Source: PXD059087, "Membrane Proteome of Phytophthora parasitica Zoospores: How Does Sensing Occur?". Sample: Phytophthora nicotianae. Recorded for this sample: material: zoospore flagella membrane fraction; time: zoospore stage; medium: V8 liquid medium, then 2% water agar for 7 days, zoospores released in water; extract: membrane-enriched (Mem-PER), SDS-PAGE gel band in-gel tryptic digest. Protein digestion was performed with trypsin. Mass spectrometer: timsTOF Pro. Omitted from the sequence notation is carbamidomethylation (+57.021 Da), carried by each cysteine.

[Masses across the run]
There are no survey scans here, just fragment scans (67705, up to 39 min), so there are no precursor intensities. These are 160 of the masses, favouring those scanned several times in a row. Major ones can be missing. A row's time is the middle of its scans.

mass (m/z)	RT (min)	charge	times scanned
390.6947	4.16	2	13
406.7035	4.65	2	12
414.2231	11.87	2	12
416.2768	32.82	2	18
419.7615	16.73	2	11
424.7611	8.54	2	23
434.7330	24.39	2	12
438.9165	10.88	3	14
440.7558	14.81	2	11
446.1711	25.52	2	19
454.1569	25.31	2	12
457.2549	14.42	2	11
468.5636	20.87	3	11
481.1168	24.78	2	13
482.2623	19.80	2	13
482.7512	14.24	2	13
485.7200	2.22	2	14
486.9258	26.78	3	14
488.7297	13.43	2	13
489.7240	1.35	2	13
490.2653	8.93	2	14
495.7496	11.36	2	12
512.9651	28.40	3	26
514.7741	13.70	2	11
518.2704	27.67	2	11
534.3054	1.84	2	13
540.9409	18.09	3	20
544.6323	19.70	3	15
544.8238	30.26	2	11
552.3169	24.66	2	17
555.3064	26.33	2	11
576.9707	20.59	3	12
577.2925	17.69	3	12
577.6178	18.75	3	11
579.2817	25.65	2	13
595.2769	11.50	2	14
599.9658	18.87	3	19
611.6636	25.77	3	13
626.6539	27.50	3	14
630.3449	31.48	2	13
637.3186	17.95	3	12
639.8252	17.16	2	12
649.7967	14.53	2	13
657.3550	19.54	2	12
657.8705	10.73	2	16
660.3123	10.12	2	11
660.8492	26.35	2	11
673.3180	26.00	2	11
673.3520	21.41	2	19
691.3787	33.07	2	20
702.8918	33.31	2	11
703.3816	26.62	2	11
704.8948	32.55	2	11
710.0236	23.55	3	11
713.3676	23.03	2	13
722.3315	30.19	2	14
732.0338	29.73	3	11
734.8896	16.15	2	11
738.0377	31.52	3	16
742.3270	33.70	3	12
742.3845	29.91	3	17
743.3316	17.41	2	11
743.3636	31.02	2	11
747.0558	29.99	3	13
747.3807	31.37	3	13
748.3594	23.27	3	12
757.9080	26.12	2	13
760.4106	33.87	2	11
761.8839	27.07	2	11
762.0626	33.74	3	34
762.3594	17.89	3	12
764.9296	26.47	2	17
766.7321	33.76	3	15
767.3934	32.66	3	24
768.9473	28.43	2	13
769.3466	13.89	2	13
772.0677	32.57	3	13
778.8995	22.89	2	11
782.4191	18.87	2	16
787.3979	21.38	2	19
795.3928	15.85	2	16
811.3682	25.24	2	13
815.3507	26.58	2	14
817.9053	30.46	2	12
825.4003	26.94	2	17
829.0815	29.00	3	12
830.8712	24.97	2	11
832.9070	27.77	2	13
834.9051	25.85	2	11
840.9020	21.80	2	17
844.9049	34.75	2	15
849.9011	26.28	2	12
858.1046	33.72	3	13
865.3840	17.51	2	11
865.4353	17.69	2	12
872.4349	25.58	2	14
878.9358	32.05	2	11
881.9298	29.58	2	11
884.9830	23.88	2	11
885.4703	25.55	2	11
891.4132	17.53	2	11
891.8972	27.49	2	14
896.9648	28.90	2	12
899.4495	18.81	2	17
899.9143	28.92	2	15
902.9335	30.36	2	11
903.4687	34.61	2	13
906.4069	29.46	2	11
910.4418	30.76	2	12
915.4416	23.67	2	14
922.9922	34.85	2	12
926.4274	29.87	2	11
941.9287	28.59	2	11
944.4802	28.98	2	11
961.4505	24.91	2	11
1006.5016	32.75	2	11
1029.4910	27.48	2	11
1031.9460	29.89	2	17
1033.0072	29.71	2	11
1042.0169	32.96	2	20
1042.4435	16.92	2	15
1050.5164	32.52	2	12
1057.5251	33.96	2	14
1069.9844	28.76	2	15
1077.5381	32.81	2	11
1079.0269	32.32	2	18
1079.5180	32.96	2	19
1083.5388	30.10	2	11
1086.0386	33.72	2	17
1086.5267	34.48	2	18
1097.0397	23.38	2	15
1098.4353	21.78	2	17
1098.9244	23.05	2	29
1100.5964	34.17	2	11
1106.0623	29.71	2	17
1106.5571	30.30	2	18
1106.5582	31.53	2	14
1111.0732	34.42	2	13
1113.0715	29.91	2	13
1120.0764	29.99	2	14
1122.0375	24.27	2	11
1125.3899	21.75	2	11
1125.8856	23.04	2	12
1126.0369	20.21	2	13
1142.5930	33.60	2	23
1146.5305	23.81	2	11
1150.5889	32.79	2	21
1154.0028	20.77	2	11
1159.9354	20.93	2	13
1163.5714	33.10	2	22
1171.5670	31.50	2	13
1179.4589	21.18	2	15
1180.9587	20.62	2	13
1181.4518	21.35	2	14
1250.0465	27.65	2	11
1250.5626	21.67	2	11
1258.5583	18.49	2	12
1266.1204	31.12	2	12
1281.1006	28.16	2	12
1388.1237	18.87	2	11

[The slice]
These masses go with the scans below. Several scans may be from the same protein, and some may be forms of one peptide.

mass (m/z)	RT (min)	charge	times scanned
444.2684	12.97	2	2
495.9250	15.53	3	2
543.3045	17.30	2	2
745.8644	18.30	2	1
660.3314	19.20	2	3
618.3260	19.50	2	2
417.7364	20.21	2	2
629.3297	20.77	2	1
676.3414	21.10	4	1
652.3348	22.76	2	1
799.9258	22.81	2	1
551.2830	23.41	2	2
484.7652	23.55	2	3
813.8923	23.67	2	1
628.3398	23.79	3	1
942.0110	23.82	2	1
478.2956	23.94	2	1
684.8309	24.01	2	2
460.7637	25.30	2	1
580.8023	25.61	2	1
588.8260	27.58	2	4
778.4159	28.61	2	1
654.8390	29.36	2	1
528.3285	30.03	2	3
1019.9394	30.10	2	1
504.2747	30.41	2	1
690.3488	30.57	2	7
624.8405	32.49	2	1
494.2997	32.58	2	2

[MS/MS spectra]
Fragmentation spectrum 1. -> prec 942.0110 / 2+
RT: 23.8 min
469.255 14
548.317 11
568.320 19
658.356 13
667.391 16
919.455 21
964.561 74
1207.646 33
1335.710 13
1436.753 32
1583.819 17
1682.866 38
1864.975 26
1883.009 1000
First choice: TVVFTQGADPTVVVHQGK (0.99)
From: Adenosine kinase (AM587_10015357, W2G446)
Labelled peaks: 469.255 [y4], 568.320 [y5], 667.391 [y6], 964.561 [y9], 1207.646 [y12], 1335.710 [y13], 1436.753 [y14], 1583.819 [y15], 1682.866 [y16], 548.317 [b5], 919.455 [b9], 658.356 [b6-H2O], 1883.009 [parent]

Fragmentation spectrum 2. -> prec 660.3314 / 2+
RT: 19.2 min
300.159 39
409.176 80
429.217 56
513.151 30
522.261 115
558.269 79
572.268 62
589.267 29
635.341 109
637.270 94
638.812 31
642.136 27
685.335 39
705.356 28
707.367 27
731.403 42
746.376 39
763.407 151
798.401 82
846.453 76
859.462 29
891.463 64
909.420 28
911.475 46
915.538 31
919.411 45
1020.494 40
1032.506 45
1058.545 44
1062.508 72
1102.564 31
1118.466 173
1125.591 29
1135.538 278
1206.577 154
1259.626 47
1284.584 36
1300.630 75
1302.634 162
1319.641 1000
First choice: IADEQQLLM[Oxidation]DK (0.99)
From: Intraflagellar Transport Protein 20 (AM587_10017044, W2MKW8)
Labelled peaks: 409.176 [y3], 522.261 [y4], 635.341 [y5], 763.407 [y6], 891.463 [y7], 1020.494 [y8], 1135.538 [y9], 1206.577 [y10], 300.159 [b3], 798.401 [b7], 911.475 [b8], 746.376 [y6-NH3]

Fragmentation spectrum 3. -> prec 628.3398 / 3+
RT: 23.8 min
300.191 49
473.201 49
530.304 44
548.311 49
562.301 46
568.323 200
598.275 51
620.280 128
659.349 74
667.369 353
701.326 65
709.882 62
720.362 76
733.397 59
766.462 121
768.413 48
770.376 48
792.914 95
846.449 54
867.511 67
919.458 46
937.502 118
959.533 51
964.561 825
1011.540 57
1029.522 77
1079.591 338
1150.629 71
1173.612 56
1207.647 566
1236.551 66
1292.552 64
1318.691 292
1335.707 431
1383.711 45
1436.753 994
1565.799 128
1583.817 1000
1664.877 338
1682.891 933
Same neutral mass as scan 1, at another charge and at about the same time. The peaks in common include that scan's b9, y5, y9, y12, y13, y14, y15 and y16.
First choice: TVVFTQGADPTVVVHQGK (0.99)
From: Adenosine kinase (AM587_10015357, W2G446)
Labelled peaks: 568.323 [y5], 766.462 [y7], 867.511 [y8], 964.561 [y9], 1079.591 [y10], 1150.629 [y11], 1207.647 [y12], 1335.707 [y13], 1436.753 [y14], 1583.817 [y15], 1682.891 [y16], 300.191 [b3], 548.311 [b5], 733.397 [b7], 919.458 [b9], 1318.691 [y13-NH3], 709.882 [y14-H2O++], 1565.799 [y15-H2O], 1664.877 [y16-H2O], 530.304 [b5-H2O], 659.349 [b6-NH3]

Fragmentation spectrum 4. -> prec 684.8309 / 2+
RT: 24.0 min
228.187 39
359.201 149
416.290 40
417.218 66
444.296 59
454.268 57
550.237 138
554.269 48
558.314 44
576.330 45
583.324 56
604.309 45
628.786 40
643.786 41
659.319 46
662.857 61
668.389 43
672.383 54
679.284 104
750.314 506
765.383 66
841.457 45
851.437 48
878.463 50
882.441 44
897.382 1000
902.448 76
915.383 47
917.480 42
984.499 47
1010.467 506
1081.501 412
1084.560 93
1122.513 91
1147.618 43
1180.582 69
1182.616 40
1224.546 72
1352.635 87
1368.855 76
First choice: TSVALFAECGDAK (0.99)
From: glutamate synthase (ferredoxin) (L914_12701, W2ILR6)
Labelled peaks: 550.237 [y5], 679.284 [y6], 750.314 [y7], 897.382 [y8], 1010.467 [y9], 1081.501 [y10], 1180.582 [y11], 359.201 [b4], 454.268 [b5-H2O], 672.383 [b7-H2O]

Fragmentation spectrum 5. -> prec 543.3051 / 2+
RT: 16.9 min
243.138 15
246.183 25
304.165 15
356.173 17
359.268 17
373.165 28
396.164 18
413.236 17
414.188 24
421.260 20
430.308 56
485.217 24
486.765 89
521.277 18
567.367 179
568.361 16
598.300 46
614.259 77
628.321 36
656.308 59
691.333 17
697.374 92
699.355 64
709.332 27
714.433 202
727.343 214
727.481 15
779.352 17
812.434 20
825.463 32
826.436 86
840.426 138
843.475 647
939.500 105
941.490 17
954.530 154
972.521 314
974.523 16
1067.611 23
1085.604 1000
First choice: LEEFHAIVK (0.99)
From: Intraflagellar Transport Protein 20 (AM587_10017044, W2MKW8)
Labelled peaks: 246.183 [y2], 359.268 [y3], 430.308 [y4], 567.367 [y5], 714.433 [y6], 843.475 [y7], 972.521 [y8], 486.765 [y8++], 243.138 [b2], 656.308 [b5], 727.343 [b6], 840.426 [b7], 939.500 [b8], 825.463 [y7-H2O], 413.236 [y7-H2O++], 709.332 [b6-H2O], 699.355 [a6], 812.434 [a7], 1085.604 [parent], 356.173 [internal-FHA], 421.260 [internal-HAIV], 485.217 [internal-EFHA]

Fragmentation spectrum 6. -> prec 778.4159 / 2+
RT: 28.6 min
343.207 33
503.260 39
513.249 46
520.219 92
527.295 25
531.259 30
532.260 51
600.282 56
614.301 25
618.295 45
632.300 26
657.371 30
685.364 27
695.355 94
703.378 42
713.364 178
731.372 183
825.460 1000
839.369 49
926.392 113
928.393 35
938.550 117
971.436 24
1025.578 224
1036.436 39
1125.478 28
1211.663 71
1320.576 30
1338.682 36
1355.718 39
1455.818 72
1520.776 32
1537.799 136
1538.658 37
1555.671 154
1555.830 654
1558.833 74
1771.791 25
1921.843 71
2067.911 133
First choice: VTGSWSIPANSLPAR (0.99)
From: Uncharacterized protein (L914_06704, W2NJR0)
Labelled peaks: 343.207 [y3], 657.371 [y6], 825.460 [y8], 938.550 [y9], 1025.578 [y10], 1211.663 [y11], 1355.718 [y13], 531.259 [b5], 618.295 [b6], 731.372 [b7], 1338.682 [y13-NH3], 513.249 [b5-H2O], 600.282 [b6-H2O], 713.364 [b7-H2O], 503.260 [a5], 703.378 [a7], 1555.830 [parent]

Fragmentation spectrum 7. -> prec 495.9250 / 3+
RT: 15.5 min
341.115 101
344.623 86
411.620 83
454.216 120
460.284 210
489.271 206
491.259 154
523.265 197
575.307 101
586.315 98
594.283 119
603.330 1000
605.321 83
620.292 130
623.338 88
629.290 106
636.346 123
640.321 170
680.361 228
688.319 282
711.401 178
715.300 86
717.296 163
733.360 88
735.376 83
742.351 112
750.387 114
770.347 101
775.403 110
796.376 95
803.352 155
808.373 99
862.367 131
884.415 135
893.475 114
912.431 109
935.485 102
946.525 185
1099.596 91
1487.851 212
First choice: unknown

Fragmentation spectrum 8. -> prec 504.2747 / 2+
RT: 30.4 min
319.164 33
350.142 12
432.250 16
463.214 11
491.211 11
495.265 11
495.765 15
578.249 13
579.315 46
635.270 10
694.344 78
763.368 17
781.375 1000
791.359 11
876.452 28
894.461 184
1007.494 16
First choice: LISDFLDGK (0.99)
From: Elicitin (AM588_10005869, A0A0W8DIG7)
Labelled peaks: 319.164 [y3], 432.250 [y4], 579.315 [y5], 694.344 [y6], 781.375 [y7], 894.461 [y8], 763.368 [y7-H2O], 876.452 [y8-H2O], 495.265 [parent-H2O++], 495.765 [parent-NH3++]

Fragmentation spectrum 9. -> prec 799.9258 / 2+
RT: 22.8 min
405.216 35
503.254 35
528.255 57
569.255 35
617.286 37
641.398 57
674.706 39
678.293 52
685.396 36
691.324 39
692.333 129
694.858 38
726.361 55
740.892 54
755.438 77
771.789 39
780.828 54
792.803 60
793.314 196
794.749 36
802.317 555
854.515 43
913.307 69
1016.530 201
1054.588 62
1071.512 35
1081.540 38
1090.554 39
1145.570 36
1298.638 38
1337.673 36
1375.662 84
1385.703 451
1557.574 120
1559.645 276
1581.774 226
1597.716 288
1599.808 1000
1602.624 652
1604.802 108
First choice: no reliable match

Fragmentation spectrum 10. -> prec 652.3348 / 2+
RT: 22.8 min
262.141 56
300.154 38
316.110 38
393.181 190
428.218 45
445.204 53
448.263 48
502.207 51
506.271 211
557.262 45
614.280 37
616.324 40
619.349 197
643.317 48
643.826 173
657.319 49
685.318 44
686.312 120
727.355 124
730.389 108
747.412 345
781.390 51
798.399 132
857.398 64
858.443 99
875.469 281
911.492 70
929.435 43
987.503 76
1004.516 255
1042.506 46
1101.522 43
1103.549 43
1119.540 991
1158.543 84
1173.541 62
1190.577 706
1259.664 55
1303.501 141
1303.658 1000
Against scan 2, this peptide measures about 15.99 Da lighter. The peaks in common include scan 2's b3, b7 and b8. Moved by the same mass: that scan's y3 to 393.181, y4 to 506.271, y5 to 619.349, y6 to 747.412, y7 to 875.469.
First choice: IADEQQLLMDK (0.99)
From: Intraflagellar Transport Protein 20 (AM587_10017044, W2MKW8)
Labelled peaks: 262.141 [y2], 393.181 [y3], 506.271 [y4], 619.349 [y5], 747.412 [y6], 875.469 [y7], 1004.516 [y8], 1119.540 [y9], 1190.577 [y10], 300.154 [b3], 557.262 [b5], 685.318 [b6], 798.399 [b7], 911.492 [b8], 730.389 [y6-NH3], 858.443 [y7-NH3], 1101.522 [y9-H2O], 1173.541 [y10-NH3], 657.319 [a6], 643.317 [parent-H2O++], 643.826 [parent-NH3++], 1303.658 [parent]

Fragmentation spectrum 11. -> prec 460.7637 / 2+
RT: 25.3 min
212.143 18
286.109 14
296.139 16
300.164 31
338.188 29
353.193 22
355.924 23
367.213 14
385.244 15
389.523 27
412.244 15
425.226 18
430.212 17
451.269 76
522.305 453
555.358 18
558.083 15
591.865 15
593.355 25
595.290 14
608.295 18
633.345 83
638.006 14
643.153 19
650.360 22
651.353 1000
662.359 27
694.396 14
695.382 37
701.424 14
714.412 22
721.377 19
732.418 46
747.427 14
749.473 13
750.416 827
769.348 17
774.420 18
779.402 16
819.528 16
First choice: GLVEALYR (0.99)
From: glutamate synthase (ferredoxin) (L914_12701, W2ILR6)
Labelled peaks: 338.188 [y2], 451.269 [y3], 522.305 [y4], 651.353 [y5], 750.416 [y6], 633.345 [y5-H2O], 732.418 [y6-H2O]

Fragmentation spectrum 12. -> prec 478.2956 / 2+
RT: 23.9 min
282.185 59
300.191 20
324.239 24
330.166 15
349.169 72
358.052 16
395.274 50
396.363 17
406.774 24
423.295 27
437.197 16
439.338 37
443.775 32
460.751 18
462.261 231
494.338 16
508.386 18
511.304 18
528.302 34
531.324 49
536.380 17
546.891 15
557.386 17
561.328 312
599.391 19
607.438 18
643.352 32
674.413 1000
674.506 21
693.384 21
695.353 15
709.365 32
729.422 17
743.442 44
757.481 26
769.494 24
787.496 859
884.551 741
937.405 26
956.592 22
First choice: APIIVLSDK (0.99)
From: glutamate synthase (ferredoxin) (L914_12701, W2ILR6)
Labelled peaks: 349.169 [y3], 462.261 [y4], 561.328 [y5], 674.413 [y6], 787.496 [y7], 884.551 [y8], 282.185 [b3], 395.274 [b4], 494.338 [b5], 769.494 [y7-H2O]

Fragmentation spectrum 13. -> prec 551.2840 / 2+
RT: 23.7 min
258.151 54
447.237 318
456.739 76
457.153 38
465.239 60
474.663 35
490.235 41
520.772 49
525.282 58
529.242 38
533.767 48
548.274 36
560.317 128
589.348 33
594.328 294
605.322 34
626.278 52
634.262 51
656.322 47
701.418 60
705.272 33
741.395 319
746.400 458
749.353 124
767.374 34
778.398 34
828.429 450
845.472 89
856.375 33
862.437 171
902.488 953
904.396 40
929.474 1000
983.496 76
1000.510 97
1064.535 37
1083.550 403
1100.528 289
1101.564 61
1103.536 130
First choice: TATSFFGSVGK (0.99)
From: Adenosine kinase (AM587_10015357, W2G446)
Labelled peaks: 594.328 [y6], 741.395 [y7], 828.429 [y8], 929.474 [y9], 465.239 [y9++], 1000.510 [y10], 983.496 [y10-NH3], 490.235 [b5-H2O], 1101.564 [parent]

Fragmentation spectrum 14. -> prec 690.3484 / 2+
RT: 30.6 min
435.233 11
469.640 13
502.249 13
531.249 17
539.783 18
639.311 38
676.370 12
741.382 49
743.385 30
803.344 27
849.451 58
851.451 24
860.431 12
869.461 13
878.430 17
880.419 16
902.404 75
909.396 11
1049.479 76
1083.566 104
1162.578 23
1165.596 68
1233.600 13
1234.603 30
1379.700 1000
First choice: unknown

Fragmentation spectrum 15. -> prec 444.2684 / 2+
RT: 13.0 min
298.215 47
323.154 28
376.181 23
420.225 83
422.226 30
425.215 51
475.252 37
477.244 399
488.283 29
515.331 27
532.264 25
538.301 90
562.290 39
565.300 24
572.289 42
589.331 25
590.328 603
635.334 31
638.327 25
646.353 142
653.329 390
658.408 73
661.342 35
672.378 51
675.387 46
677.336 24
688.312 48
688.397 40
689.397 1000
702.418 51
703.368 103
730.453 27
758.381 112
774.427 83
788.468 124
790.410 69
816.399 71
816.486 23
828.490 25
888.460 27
First choice: VVVLGSTGR (0.99)
From: glutamate synthase (ferredoxin) (L914_12701, W2ILR6)
Labelled peaks: 420.225 [y4], 477.244 [y5], 590.328 [y6], 689.397 [y7], 788.468 [y8], 298.215 [b3], 672.378 [y7-NH3]

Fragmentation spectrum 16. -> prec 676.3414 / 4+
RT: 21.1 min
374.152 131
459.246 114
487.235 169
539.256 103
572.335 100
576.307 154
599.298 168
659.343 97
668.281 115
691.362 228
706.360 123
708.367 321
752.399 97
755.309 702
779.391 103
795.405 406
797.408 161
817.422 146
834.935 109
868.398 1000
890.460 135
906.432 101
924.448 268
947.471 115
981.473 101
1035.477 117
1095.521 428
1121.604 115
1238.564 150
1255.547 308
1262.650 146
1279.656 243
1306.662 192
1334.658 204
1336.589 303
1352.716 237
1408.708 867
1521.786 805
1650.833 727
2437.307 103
First choice: VLDKENITHTQELEQESNQFATK (0.90)
From: Intraflagellar Transport Protein 20 (AM587_10017044, W2MKW8)
Labelled peaks: 708.367 [y6], 795.405 [y7], 924.448 [y8], 576.307 [b10++], 1279.656 [b11], 1408.708 [b12], 1521.786 [b13], 1650.833 [b14], 906.432 [y8-H2O], 1035.477 [y9-NH3], 1262.650 [b11-NH3], 752.399 [b13-H2O++]

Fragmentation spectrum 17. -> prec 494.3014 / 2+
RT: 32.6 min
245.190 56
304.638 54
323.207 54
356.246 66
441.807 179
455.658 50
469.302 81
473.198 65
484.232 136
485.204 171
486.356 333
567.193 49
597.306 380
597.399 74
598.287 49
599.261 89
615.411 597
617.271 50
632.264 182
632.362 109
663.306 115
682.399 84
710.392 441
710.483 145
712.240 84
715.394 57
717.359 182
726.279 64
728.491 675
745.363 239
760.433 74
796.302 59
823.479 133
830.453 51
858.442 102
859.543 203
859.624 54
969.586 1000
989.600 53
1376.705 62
First choice: QMLELLIK (0.99)
From: Intraflagellar Transport Protein 20 (AM587_10017044, W2MKW8)
Labelled peaks: 486.356 [y4], 615.411 [y5], 728.491 [y6], 859.543 [y7], 597.399 [y5-H2O], 710.483 [y6-H2O], 484.232 [b4-H2O], 485.204 [b4-NH3], 597.306 [b5-H2O], 598.287 [b5-NH3], 710.392 [b6-H2O], 823.479 [b7-H2O], 469.302 [internal-LELL]

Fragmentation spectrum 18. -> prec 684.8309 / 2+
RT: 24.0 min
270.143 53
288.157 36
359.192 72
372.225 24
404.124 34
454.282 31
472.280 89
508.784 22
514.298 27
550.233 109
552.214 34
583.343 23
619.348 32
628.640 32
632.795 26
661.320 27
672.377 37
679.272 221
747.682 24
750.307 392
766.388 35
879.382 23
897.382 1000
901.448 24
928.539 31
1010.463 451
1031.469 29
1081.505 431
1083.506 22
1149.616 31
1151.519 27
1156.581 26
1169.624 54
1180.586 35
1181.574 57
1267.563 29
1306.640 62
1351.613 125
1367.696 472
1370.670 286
Same precursor as scan 4 and at about the same time. The peaks in common include scan 4's b4, y5, y6, y7, y8, y9, y10 and y11.
First choice: TSVALFAECGDAK (0.99)
From: glutamate synthase (ferredoxin) (L914_12701, W2ILR6)
Labelled peaks: 550.233 [y5], 679.272 [y6], 750.307 [y7], 897.382 [y8], 1010.463 [y9], 1081.505 [y10], 1180.586 [y11], 288.157 [b3], 359.192 [b4], 472.280 [b5], 619.348 [b6], 1151.519 [b11], 879.382 [y8-H2O], 270.143 [b3-H2O], 672.377 [b7-H2O], 404.124 [internal-CGDA]

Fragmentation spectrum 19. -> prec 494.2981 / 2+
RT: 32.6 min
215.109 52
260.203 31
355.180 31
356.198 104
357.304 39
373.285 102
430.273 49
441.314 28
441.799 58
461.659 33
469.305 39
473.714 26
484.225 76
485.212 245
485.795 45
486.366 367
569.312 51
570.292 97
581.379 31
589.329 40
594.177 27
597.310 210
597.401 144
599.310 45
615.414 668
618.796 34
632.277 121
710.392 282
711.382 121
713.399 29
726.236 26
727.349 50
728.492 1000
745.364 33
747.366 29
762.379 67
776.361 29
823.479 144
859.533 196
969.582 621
Same precursor as scan 17 and at about the same time. Shared peaks include scan 17's y4, y5, y6 and y7.
First choice: QMLELLIK (0.99)
From: Intraflagellar Transport Protein 20 (AM587_10017044, W2MKW8)
Labelled peaks: 373.285 [y3], 486.366 [y4], 615.414 [y5], 728.492 [y6], 859.533 [y7], 430.273 [y7++], 597.401 [y5-H2O], 355.180 [b3-H2O], 484.225 [b4-H2O], 485.212 [b4-NH3], 597.310 [b5-H2O], 710.392 [b6-H2O], 711.382 [b6-NH3], 823.479 [b7-H2O], 485.795 [parent-NH3++], 469.305 [internal-LELL]

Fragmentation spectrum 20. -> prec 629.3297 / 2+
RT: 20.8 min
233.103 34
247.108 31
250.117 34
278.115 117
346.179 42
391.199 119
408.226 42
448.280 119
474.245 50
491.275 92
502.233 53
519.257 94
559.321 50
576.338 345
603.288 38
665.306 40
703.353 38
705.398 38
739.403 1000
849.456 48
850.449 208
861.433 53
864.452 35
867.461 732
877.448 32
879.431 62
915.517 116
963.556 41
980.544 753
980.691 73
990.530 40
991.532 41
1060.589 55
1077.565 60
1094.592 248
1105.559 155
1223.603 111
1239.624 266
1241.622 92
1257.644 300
First choice: YNLQYQSLTK (0.99)
From: Intraflagellar Transport Protein 20 (AM587_10017044, W2MKW8)
Labelled peaks: 448.280 [y4], 576.338 [y5], 739.403 [y6], 867.461 [y7], 980.544 [y8], 1094.592 [y9], 278.115 [b2], 391.199 [b3], 519.257 [b4], 849.456 [y7-H2O], 1077.565 [y9-NH3], 502.233 [b4-NH3], 250.117 [a2]

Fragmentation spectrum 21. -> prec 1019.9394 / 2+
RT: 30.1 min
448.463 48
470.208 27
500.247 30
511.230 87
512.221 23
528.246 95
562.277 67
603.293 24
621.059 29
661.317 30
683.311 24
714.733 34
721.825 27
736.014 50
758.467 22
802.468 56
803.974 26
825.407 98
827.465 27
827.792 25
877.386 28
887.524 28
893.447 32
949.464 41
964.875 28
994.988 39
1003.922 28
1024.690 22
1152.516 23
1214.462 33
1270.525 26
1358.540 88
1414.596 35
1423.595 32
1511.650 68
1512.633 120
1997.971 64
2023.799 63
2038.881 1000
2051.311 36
First choice: GDNQLPSICFDDDCQVR (0.90)
From: Intraflagellar Transport Protein 20 (AM587_10017044, W2MKW8)
Labelled peaks: 562.277 [y4], 1214.462 [y9], 1414.596 [y11], 1511.650 [y12], 528.246 [b5], 825.407 [b8], 500.247 [a5], 2038.881 [parent]

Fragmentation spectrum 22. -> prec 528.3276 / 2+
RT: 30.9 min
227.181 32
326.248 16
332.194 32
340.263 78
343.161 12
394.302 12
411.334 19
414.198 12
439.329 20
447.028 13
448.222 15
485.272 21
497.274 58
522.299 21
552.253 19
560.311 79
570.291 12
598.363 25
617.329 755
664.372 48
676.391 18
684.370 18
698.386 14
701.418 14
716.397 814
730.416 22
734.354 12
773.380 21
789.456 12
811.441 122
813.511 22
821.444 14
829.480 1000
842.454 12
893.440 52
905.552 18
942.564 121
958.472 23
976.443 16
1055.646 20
First choice: LLLVGLDGAGK (0.98)
From: ADP-ribosylation factor 1 (L914_11986, W2N159)
Labelled peaks: 332.194 [y4], 560.311 [y6], 617.329 [y7], 716.397 [y8], 829.480 [y9], 942.564 [y10], 340.263 [b3], 439.329 [b4], 698.386 [y8-H2O], 411.334 [a4], 1055.646 [parent], 326.248 [internal-LLV], 343.161 [internal-GLDG]

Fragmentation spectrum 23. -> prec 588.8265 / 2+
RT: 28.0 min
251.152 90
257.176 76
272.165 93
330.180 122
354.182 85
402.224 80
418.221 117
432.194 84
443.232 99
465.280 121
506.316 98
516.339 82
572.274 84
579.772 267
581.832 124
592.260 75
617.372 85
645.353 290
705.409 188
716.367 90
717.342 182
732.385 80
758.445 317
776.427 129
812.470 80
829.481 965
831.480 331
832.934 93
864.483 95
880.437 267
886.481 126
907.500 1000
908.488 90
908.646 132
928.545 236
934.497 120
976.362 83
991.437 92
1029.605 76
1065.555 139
First choice: no confident match

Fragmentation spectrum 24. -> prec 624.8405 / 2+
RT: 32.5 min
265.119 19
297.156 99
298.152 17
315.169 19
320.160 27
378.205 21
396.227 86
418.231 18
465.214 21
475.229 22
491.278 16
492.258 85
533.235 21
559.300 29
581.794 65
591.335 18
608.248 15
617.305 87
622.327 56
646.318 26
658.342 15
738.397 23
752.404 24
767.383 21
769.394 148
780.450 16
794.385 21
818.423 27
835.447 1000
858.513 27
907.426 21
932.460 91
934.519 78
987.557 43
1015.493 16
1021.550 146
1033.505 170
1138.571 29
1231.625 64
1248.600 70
First choice: NLSVPFVPYGR (0.99)
From: Cytochrome b5 domain-containing protein 1 (AM587_10009184, A0A0W8CIV1)
Labelled peaks: 492.258 [y4], 591.335 [y5], 738.397 [y6], 835.447 [y7], 418.231 [y7++], 934.519 [y8], 1021.550 [y9], 315.169 [b3], 475.229 [y4-NH3], 818.423 [y7-NH3], 559.300 [y10-NH3++], 297.156 [b3-H2O], 396.227 [b4-H2O]

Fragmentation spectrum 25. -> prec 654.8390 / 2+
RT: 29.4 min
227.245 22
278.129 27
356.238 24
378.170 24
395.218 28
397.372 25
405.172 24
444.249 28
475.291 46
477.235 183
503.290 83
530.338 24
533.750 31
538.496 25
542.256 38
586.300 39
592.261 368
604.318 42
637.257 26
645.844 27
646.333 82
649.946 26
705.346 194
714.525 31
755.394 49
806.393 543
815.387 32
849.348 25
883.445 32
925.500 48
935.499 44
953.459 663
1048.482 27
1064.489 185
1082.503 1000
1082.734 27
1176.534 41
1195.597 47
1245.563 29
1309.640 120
First choice: LIEFTIDGGESK (0.99)
From: Transporter YwbF (AM587_10015506, W2N8E2)
Labelled peaks: 477.235 [y5], 592.261 [y6], 705.346 [y7], 806.393 [y8], 953.459 [y9], 1082.503 [y10], 1195.597 [y11], 503.290 [b4], 1064.489 [y10-H2O], 475.291 [a4], 645.844 [parent-H2O++], 646.333 [parent-NH3++], 378.170 [internal-EFT]

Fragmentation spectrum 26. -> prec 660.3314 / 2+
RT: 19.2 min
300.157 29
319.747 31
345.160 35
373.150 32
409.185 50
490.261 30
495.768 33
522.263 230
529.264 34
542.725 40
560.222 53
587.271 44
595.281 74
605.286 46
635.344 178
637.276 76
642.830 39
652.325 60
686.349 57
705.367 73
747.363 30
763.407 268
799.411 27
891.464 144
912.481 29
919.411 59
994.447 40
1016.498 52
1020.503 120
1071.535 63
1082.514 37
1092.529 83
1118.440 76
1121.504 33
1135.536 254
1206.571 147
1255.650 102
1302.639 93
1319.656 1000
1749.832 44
Same precursor as scan 2 and at about the same time. Shared peaks include that scan's b3, y4, y5, y6, y7, y8, y9 and y10.
First choice: IADEQQLLM[Oxidation]DK (0.99)
From: Intraflagellar Transport Protein 20 (AM587_10017044, W2MKW8)
Labelled peaks: 522.263 [y4], 635.344 [y5], 763.407 [y6], 891.464 [y7], 1020.503 [y8], 1135.536 [y9], 1206.571 [y10], 300.157 [b3], 1071.535 [y9-CH4SO], 595.281 [y10-NH3++], 1319.656 [parent]

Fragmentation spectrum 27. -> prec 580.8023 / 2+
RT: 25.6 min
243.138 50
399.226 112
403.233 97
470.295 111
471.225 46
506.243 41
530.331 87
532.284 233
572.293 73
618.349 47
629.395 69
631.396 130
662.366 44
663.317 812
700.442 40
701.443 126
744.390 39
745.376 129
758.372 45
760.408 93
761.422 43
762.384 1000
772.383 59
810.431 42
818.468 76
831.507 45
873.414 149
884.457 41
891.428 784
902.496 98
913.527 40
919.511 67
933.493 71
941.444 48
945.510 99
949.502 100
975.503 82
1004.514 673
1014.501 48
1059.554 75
First choice: GVLEVMEGQAK (0.99)
From: Intraflagellar Transport Protein 20 (AM587_10017044, W2MKW8)
Labelled peaks: 403.233 [y4], 663.317 [y6], 762.384 [y7], 891.428 [y8], 1004.514 [y9], 399.226 [b4], 758.372 [b7], 1014.501 [b10], 873.414 [y8-H2O], 572.293 [parent-NH3++]

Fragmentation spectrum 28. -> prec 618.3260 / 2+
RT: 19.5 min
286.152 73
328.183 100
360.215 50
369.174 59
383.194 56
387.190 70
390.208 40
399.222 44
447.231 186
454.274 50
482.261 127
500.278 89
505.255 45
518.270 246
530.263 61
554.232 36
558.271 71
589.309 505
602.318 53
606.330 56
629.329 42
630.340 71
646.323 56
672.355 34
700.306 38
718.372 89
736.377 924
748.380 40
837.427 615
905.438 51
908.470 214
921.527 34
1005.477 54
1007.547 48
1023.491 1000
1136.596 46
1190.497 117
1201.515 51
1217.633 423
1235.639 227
First choice: VLDATFAAGSGAR (0.99)
From: glutamate synthase (ferredoxin) (L914_12701, W2ILR6)
Labelled peaks: 390.208 [y4], 447.231 [y5], 518.270 [y6], 589.309 [y7], 736.377 [y8], 837.427 [y9], 908.470 [y10], 1023.491 [y11], 328.183 [b3], 399.222 [b4], 500.278 [b5], 718.372 [b7], 286.152 [y3-NH3], 1005.477 [y11-H2O], 482.261 [b5-H2O], 629.329 [b6-H2O], 1235.639 [parent]

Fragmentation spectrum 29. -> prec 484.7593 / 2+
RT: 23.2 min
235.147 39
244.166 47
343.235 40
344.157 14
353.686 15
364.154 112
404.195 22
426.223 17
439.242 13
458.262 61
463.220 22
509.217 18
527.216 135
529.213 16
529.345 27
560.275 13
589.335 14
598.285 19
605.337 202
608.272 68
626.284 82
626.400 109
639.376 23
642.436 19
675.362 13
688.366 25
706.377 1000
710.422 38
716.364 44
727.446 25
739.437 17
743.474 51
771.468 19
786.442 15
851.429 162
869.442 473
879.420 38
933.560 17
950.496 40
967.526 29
First choice: VYTFDVPK (0.99)
From: Adenosine kinase (AM587_10015357, W2G446)
Labelled peaks: 244.166 [y2], 343.235 [y3], 458.262 [y4], 706.377 [y6], 869.442 [y7], 626.284 [b5], 688.366 [y6-H2O], 851.429 [y7-H2O], 426.223 [y7-H2O++], 608.272 [b5-H2O], 235.147 [a2], 598.285 [a5], 364.154 [internal-TFD], 463.220 [internal-TFDV], 527.216 [internal-YTFD]

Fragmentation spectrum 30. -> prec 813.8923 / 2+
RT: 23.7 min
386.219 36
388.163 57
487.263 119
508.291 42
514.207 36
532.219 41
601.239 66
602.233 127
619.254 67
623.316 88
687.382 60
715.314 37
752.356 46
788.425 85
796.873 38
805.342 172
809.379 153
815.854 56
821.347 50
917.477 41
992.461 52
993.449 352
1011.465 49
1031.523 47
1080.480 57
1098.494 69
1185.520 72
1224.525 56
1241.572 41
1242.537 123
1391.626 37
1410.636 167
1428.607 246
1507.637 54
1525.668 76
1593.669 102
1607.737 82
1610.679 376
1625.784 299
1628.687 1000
First choice: FLDYGNETTVTPNR (0.90)
From: Uncharacterized protein (L914_10306, W2N995)
Labelled peaks: 386.219 [y3], 487.263 [y4], 687.382 [y6], 788.425 [y7], 917.477 [y8], 1031.523 [y9], 1241.572 [b11], 821.347 [b7-H2O], 1224.525 [b11-NH3]

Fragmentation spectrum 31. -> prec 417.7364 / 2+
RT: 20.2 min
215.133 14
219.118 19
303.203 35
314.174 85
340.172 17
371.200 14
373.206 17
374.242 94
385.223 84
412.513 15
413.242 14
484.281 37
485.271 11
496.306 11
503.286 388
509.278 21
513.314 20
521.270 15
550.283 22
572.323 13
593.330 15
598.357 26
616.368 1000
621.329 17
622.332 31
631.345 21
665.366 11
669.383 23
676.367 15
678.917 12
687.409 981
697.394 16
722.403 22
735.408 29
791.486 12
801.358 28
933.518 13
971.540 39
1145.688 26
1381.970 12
First choice: FALEAVGK (0.90)
From: Glycosyl transferase family 1 domain-containing protein (AM587_10008239, A0A0W8CSS3)
Labelled peaks: 303.203 [y3], 374.242 [y4], 503.286 [y5], 616.368 [y6], 687.409 [y7], 631.345 [b6], 485.271 [y5-H2O], 598.357 [y6-H2O], 669.383 [y7-H2O], 314.174 [internal-ALE], 413.242 [internal-LEAV]

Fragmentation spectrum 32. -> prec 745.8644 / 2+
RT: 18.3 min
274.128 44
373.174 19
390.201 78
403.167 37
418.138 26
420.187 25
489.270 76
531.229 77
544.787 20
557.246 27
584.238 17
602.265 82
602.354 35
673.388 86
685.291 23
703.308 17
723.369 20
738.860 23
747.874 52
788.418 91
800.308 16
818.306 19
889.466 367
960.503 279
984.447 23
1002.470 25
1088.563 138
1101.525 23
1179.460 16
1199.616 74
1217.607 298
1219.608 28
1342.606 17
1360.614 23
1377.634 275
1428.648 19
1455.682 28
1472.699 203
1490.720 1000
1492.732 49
First choice: LCEQATDALVNEK (0.99)
From: glutamate synthase (ferredoxin) (L914_12701, W2ILR6)
Labelled peaks: 390.201 [y3], 489.270 [y4], 602.354 [y5], 673.388 [y6], 788.418 [y7], 889.466 [y8], 960.503 [y9], 1088.563 [y10], 544.787 [y10++], 1217.607 [y11], 1377.634 [y12], 403.167 [b3], 531.229 [b4], 602.265 [b5], 703.308 [b6], 1002.470 [b9], 1101.525 [b10], 373.174 [y3-NH3], 1360.614 [y12-NH3], 984.447 [b9-H2O], 1490.720 [parent], 418.138 [internal-CEQ]

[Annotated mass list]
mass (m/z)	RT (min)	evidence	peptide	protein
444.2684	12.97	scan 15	VVVLGSTGR	glutamate synthase (ferredoxin) (W2ILR6)
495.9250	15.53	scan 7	unassigned	-
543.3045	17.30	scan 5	LEEFHAIVK	Intraflagellar Transport Protein 20 (W2MKW8)
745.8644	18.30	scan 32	LCEQATDALVNEK	glutamate synthase (ferredoxin) (W2ILR6)
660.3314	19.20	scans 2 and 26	IADEQQLLM[Oxidation]DK	Intraflagellar Transport Protein 20 (W2MKW8)
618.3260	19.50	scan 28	VLDATFAAGSGAR	glutamate synthase (ferredoxin) (W2ILR6)
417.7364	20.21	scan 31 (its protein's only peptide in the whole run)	FALEAVGK	Glycosyl transferase family 1 domain-containing protein (A0A0W8CSS3) (rests on one peptide)
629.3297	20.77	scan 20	YNLQYQSLTK	Intraflagellar Transport Protein 20 (W2MKW8)
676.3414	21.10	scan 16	VLDKENITHTQELEQESNQFATK	Intraflagellar Transport Protein 20 (W2MKW8)
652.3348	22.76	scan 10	IADEQQLLMDK	Intraflagellar Transport Protein 20 (W2MKW8)
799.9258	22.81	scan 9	unassigned	-
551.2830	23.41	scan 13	TATSFFGSVGK	Adenosine kinase (W2G446)
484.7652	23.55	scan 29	VYTFDVPK	Adenosine kinase (W2G446)
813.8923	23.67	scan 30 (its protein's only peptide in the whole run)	FLDYGNETTVTPNR	Uncharacterized protein (W2N995) (rests on one peptide)
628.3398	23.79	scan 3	TVVFTQGADPTVVVHQGK	Adenosine kinase (W2G446)
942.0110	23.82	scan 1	TVVFTQGADPTVVVHQGK	Adenosine kinase (W2G446)
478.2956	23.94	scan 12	APIIVLSDK	glutamate synthase (ferredoxin) (W2ILR6)
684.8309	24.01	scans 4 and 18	TSVALFAECGDAK	glutamate synthase (ferredoxin) (W2ILR6)
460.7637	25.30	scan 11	GLVEALYR	glutamate synthase (ferredoxin) (W2ILR6)
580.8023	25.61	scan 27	GVLEVMEGQAK	Intraflagellar Transport Protein 20 (W2MKW8)
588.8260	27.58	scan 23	unassigned	-
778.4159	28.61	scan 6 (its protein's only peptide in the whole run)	VTGSWSIPANSLPAR	Uncharacterized protein (W2NJR0) (rests on one peptide)
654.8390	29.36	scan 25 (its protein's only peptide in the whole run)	LIEFTIDGGESK	Transporter YwbF (W2N8E2) (rests on one peptide)
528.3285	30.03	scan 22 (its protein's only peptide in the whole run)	LLLVGLDGAGK	ADP-ribosylation factor 1 (W2N159) (rests on one peptide)
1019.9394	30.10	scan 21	GDNQLPSICFDDDCQVR	Intraflagellar Transport Protein 20 (W2MKW8)
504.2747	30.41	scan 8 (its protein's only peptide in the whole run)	LISDFLDGK	Elicitin (A0A0W8DIG7) (rests on one peptide)
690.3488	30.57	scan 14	unassigned	-
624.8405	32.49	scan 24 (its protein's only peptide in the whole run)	NLSVPFVPYGR	Cytochrome b5 domain-containing protein 1 (A0A0W8CIV1) (rests on one peptide)
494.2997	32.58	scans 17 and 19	QMLELLIK	Intraflagellar Transport Protein 20 (W2MKW8)

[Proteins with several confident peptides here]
- Scans 1, 3, 13 and 29: 3 peptides of Adenosine kinase (AM587_10015357, W2G446). These scans cover residues 106-116 and 283-308 of its 368 residues.
- Scans 2, 5, 10, 16, 17, 19, 20, 21, 26 and 27: 7 peptides of Intraflagellar Transport Protein 20 (AM587_10017044, W2MKW8). These scans cover residues 4-63, 91-98 and 107-127 of its 133 residues.
- Scans 4, 11, 12, 15, 18, 28 and 32: 6 peptides of glutamate synthase (ferredoxin) (L914_12701, W2ILR6). These scans cover residues 673-715, 744-756 and 1495-1503 of its 1609 residues.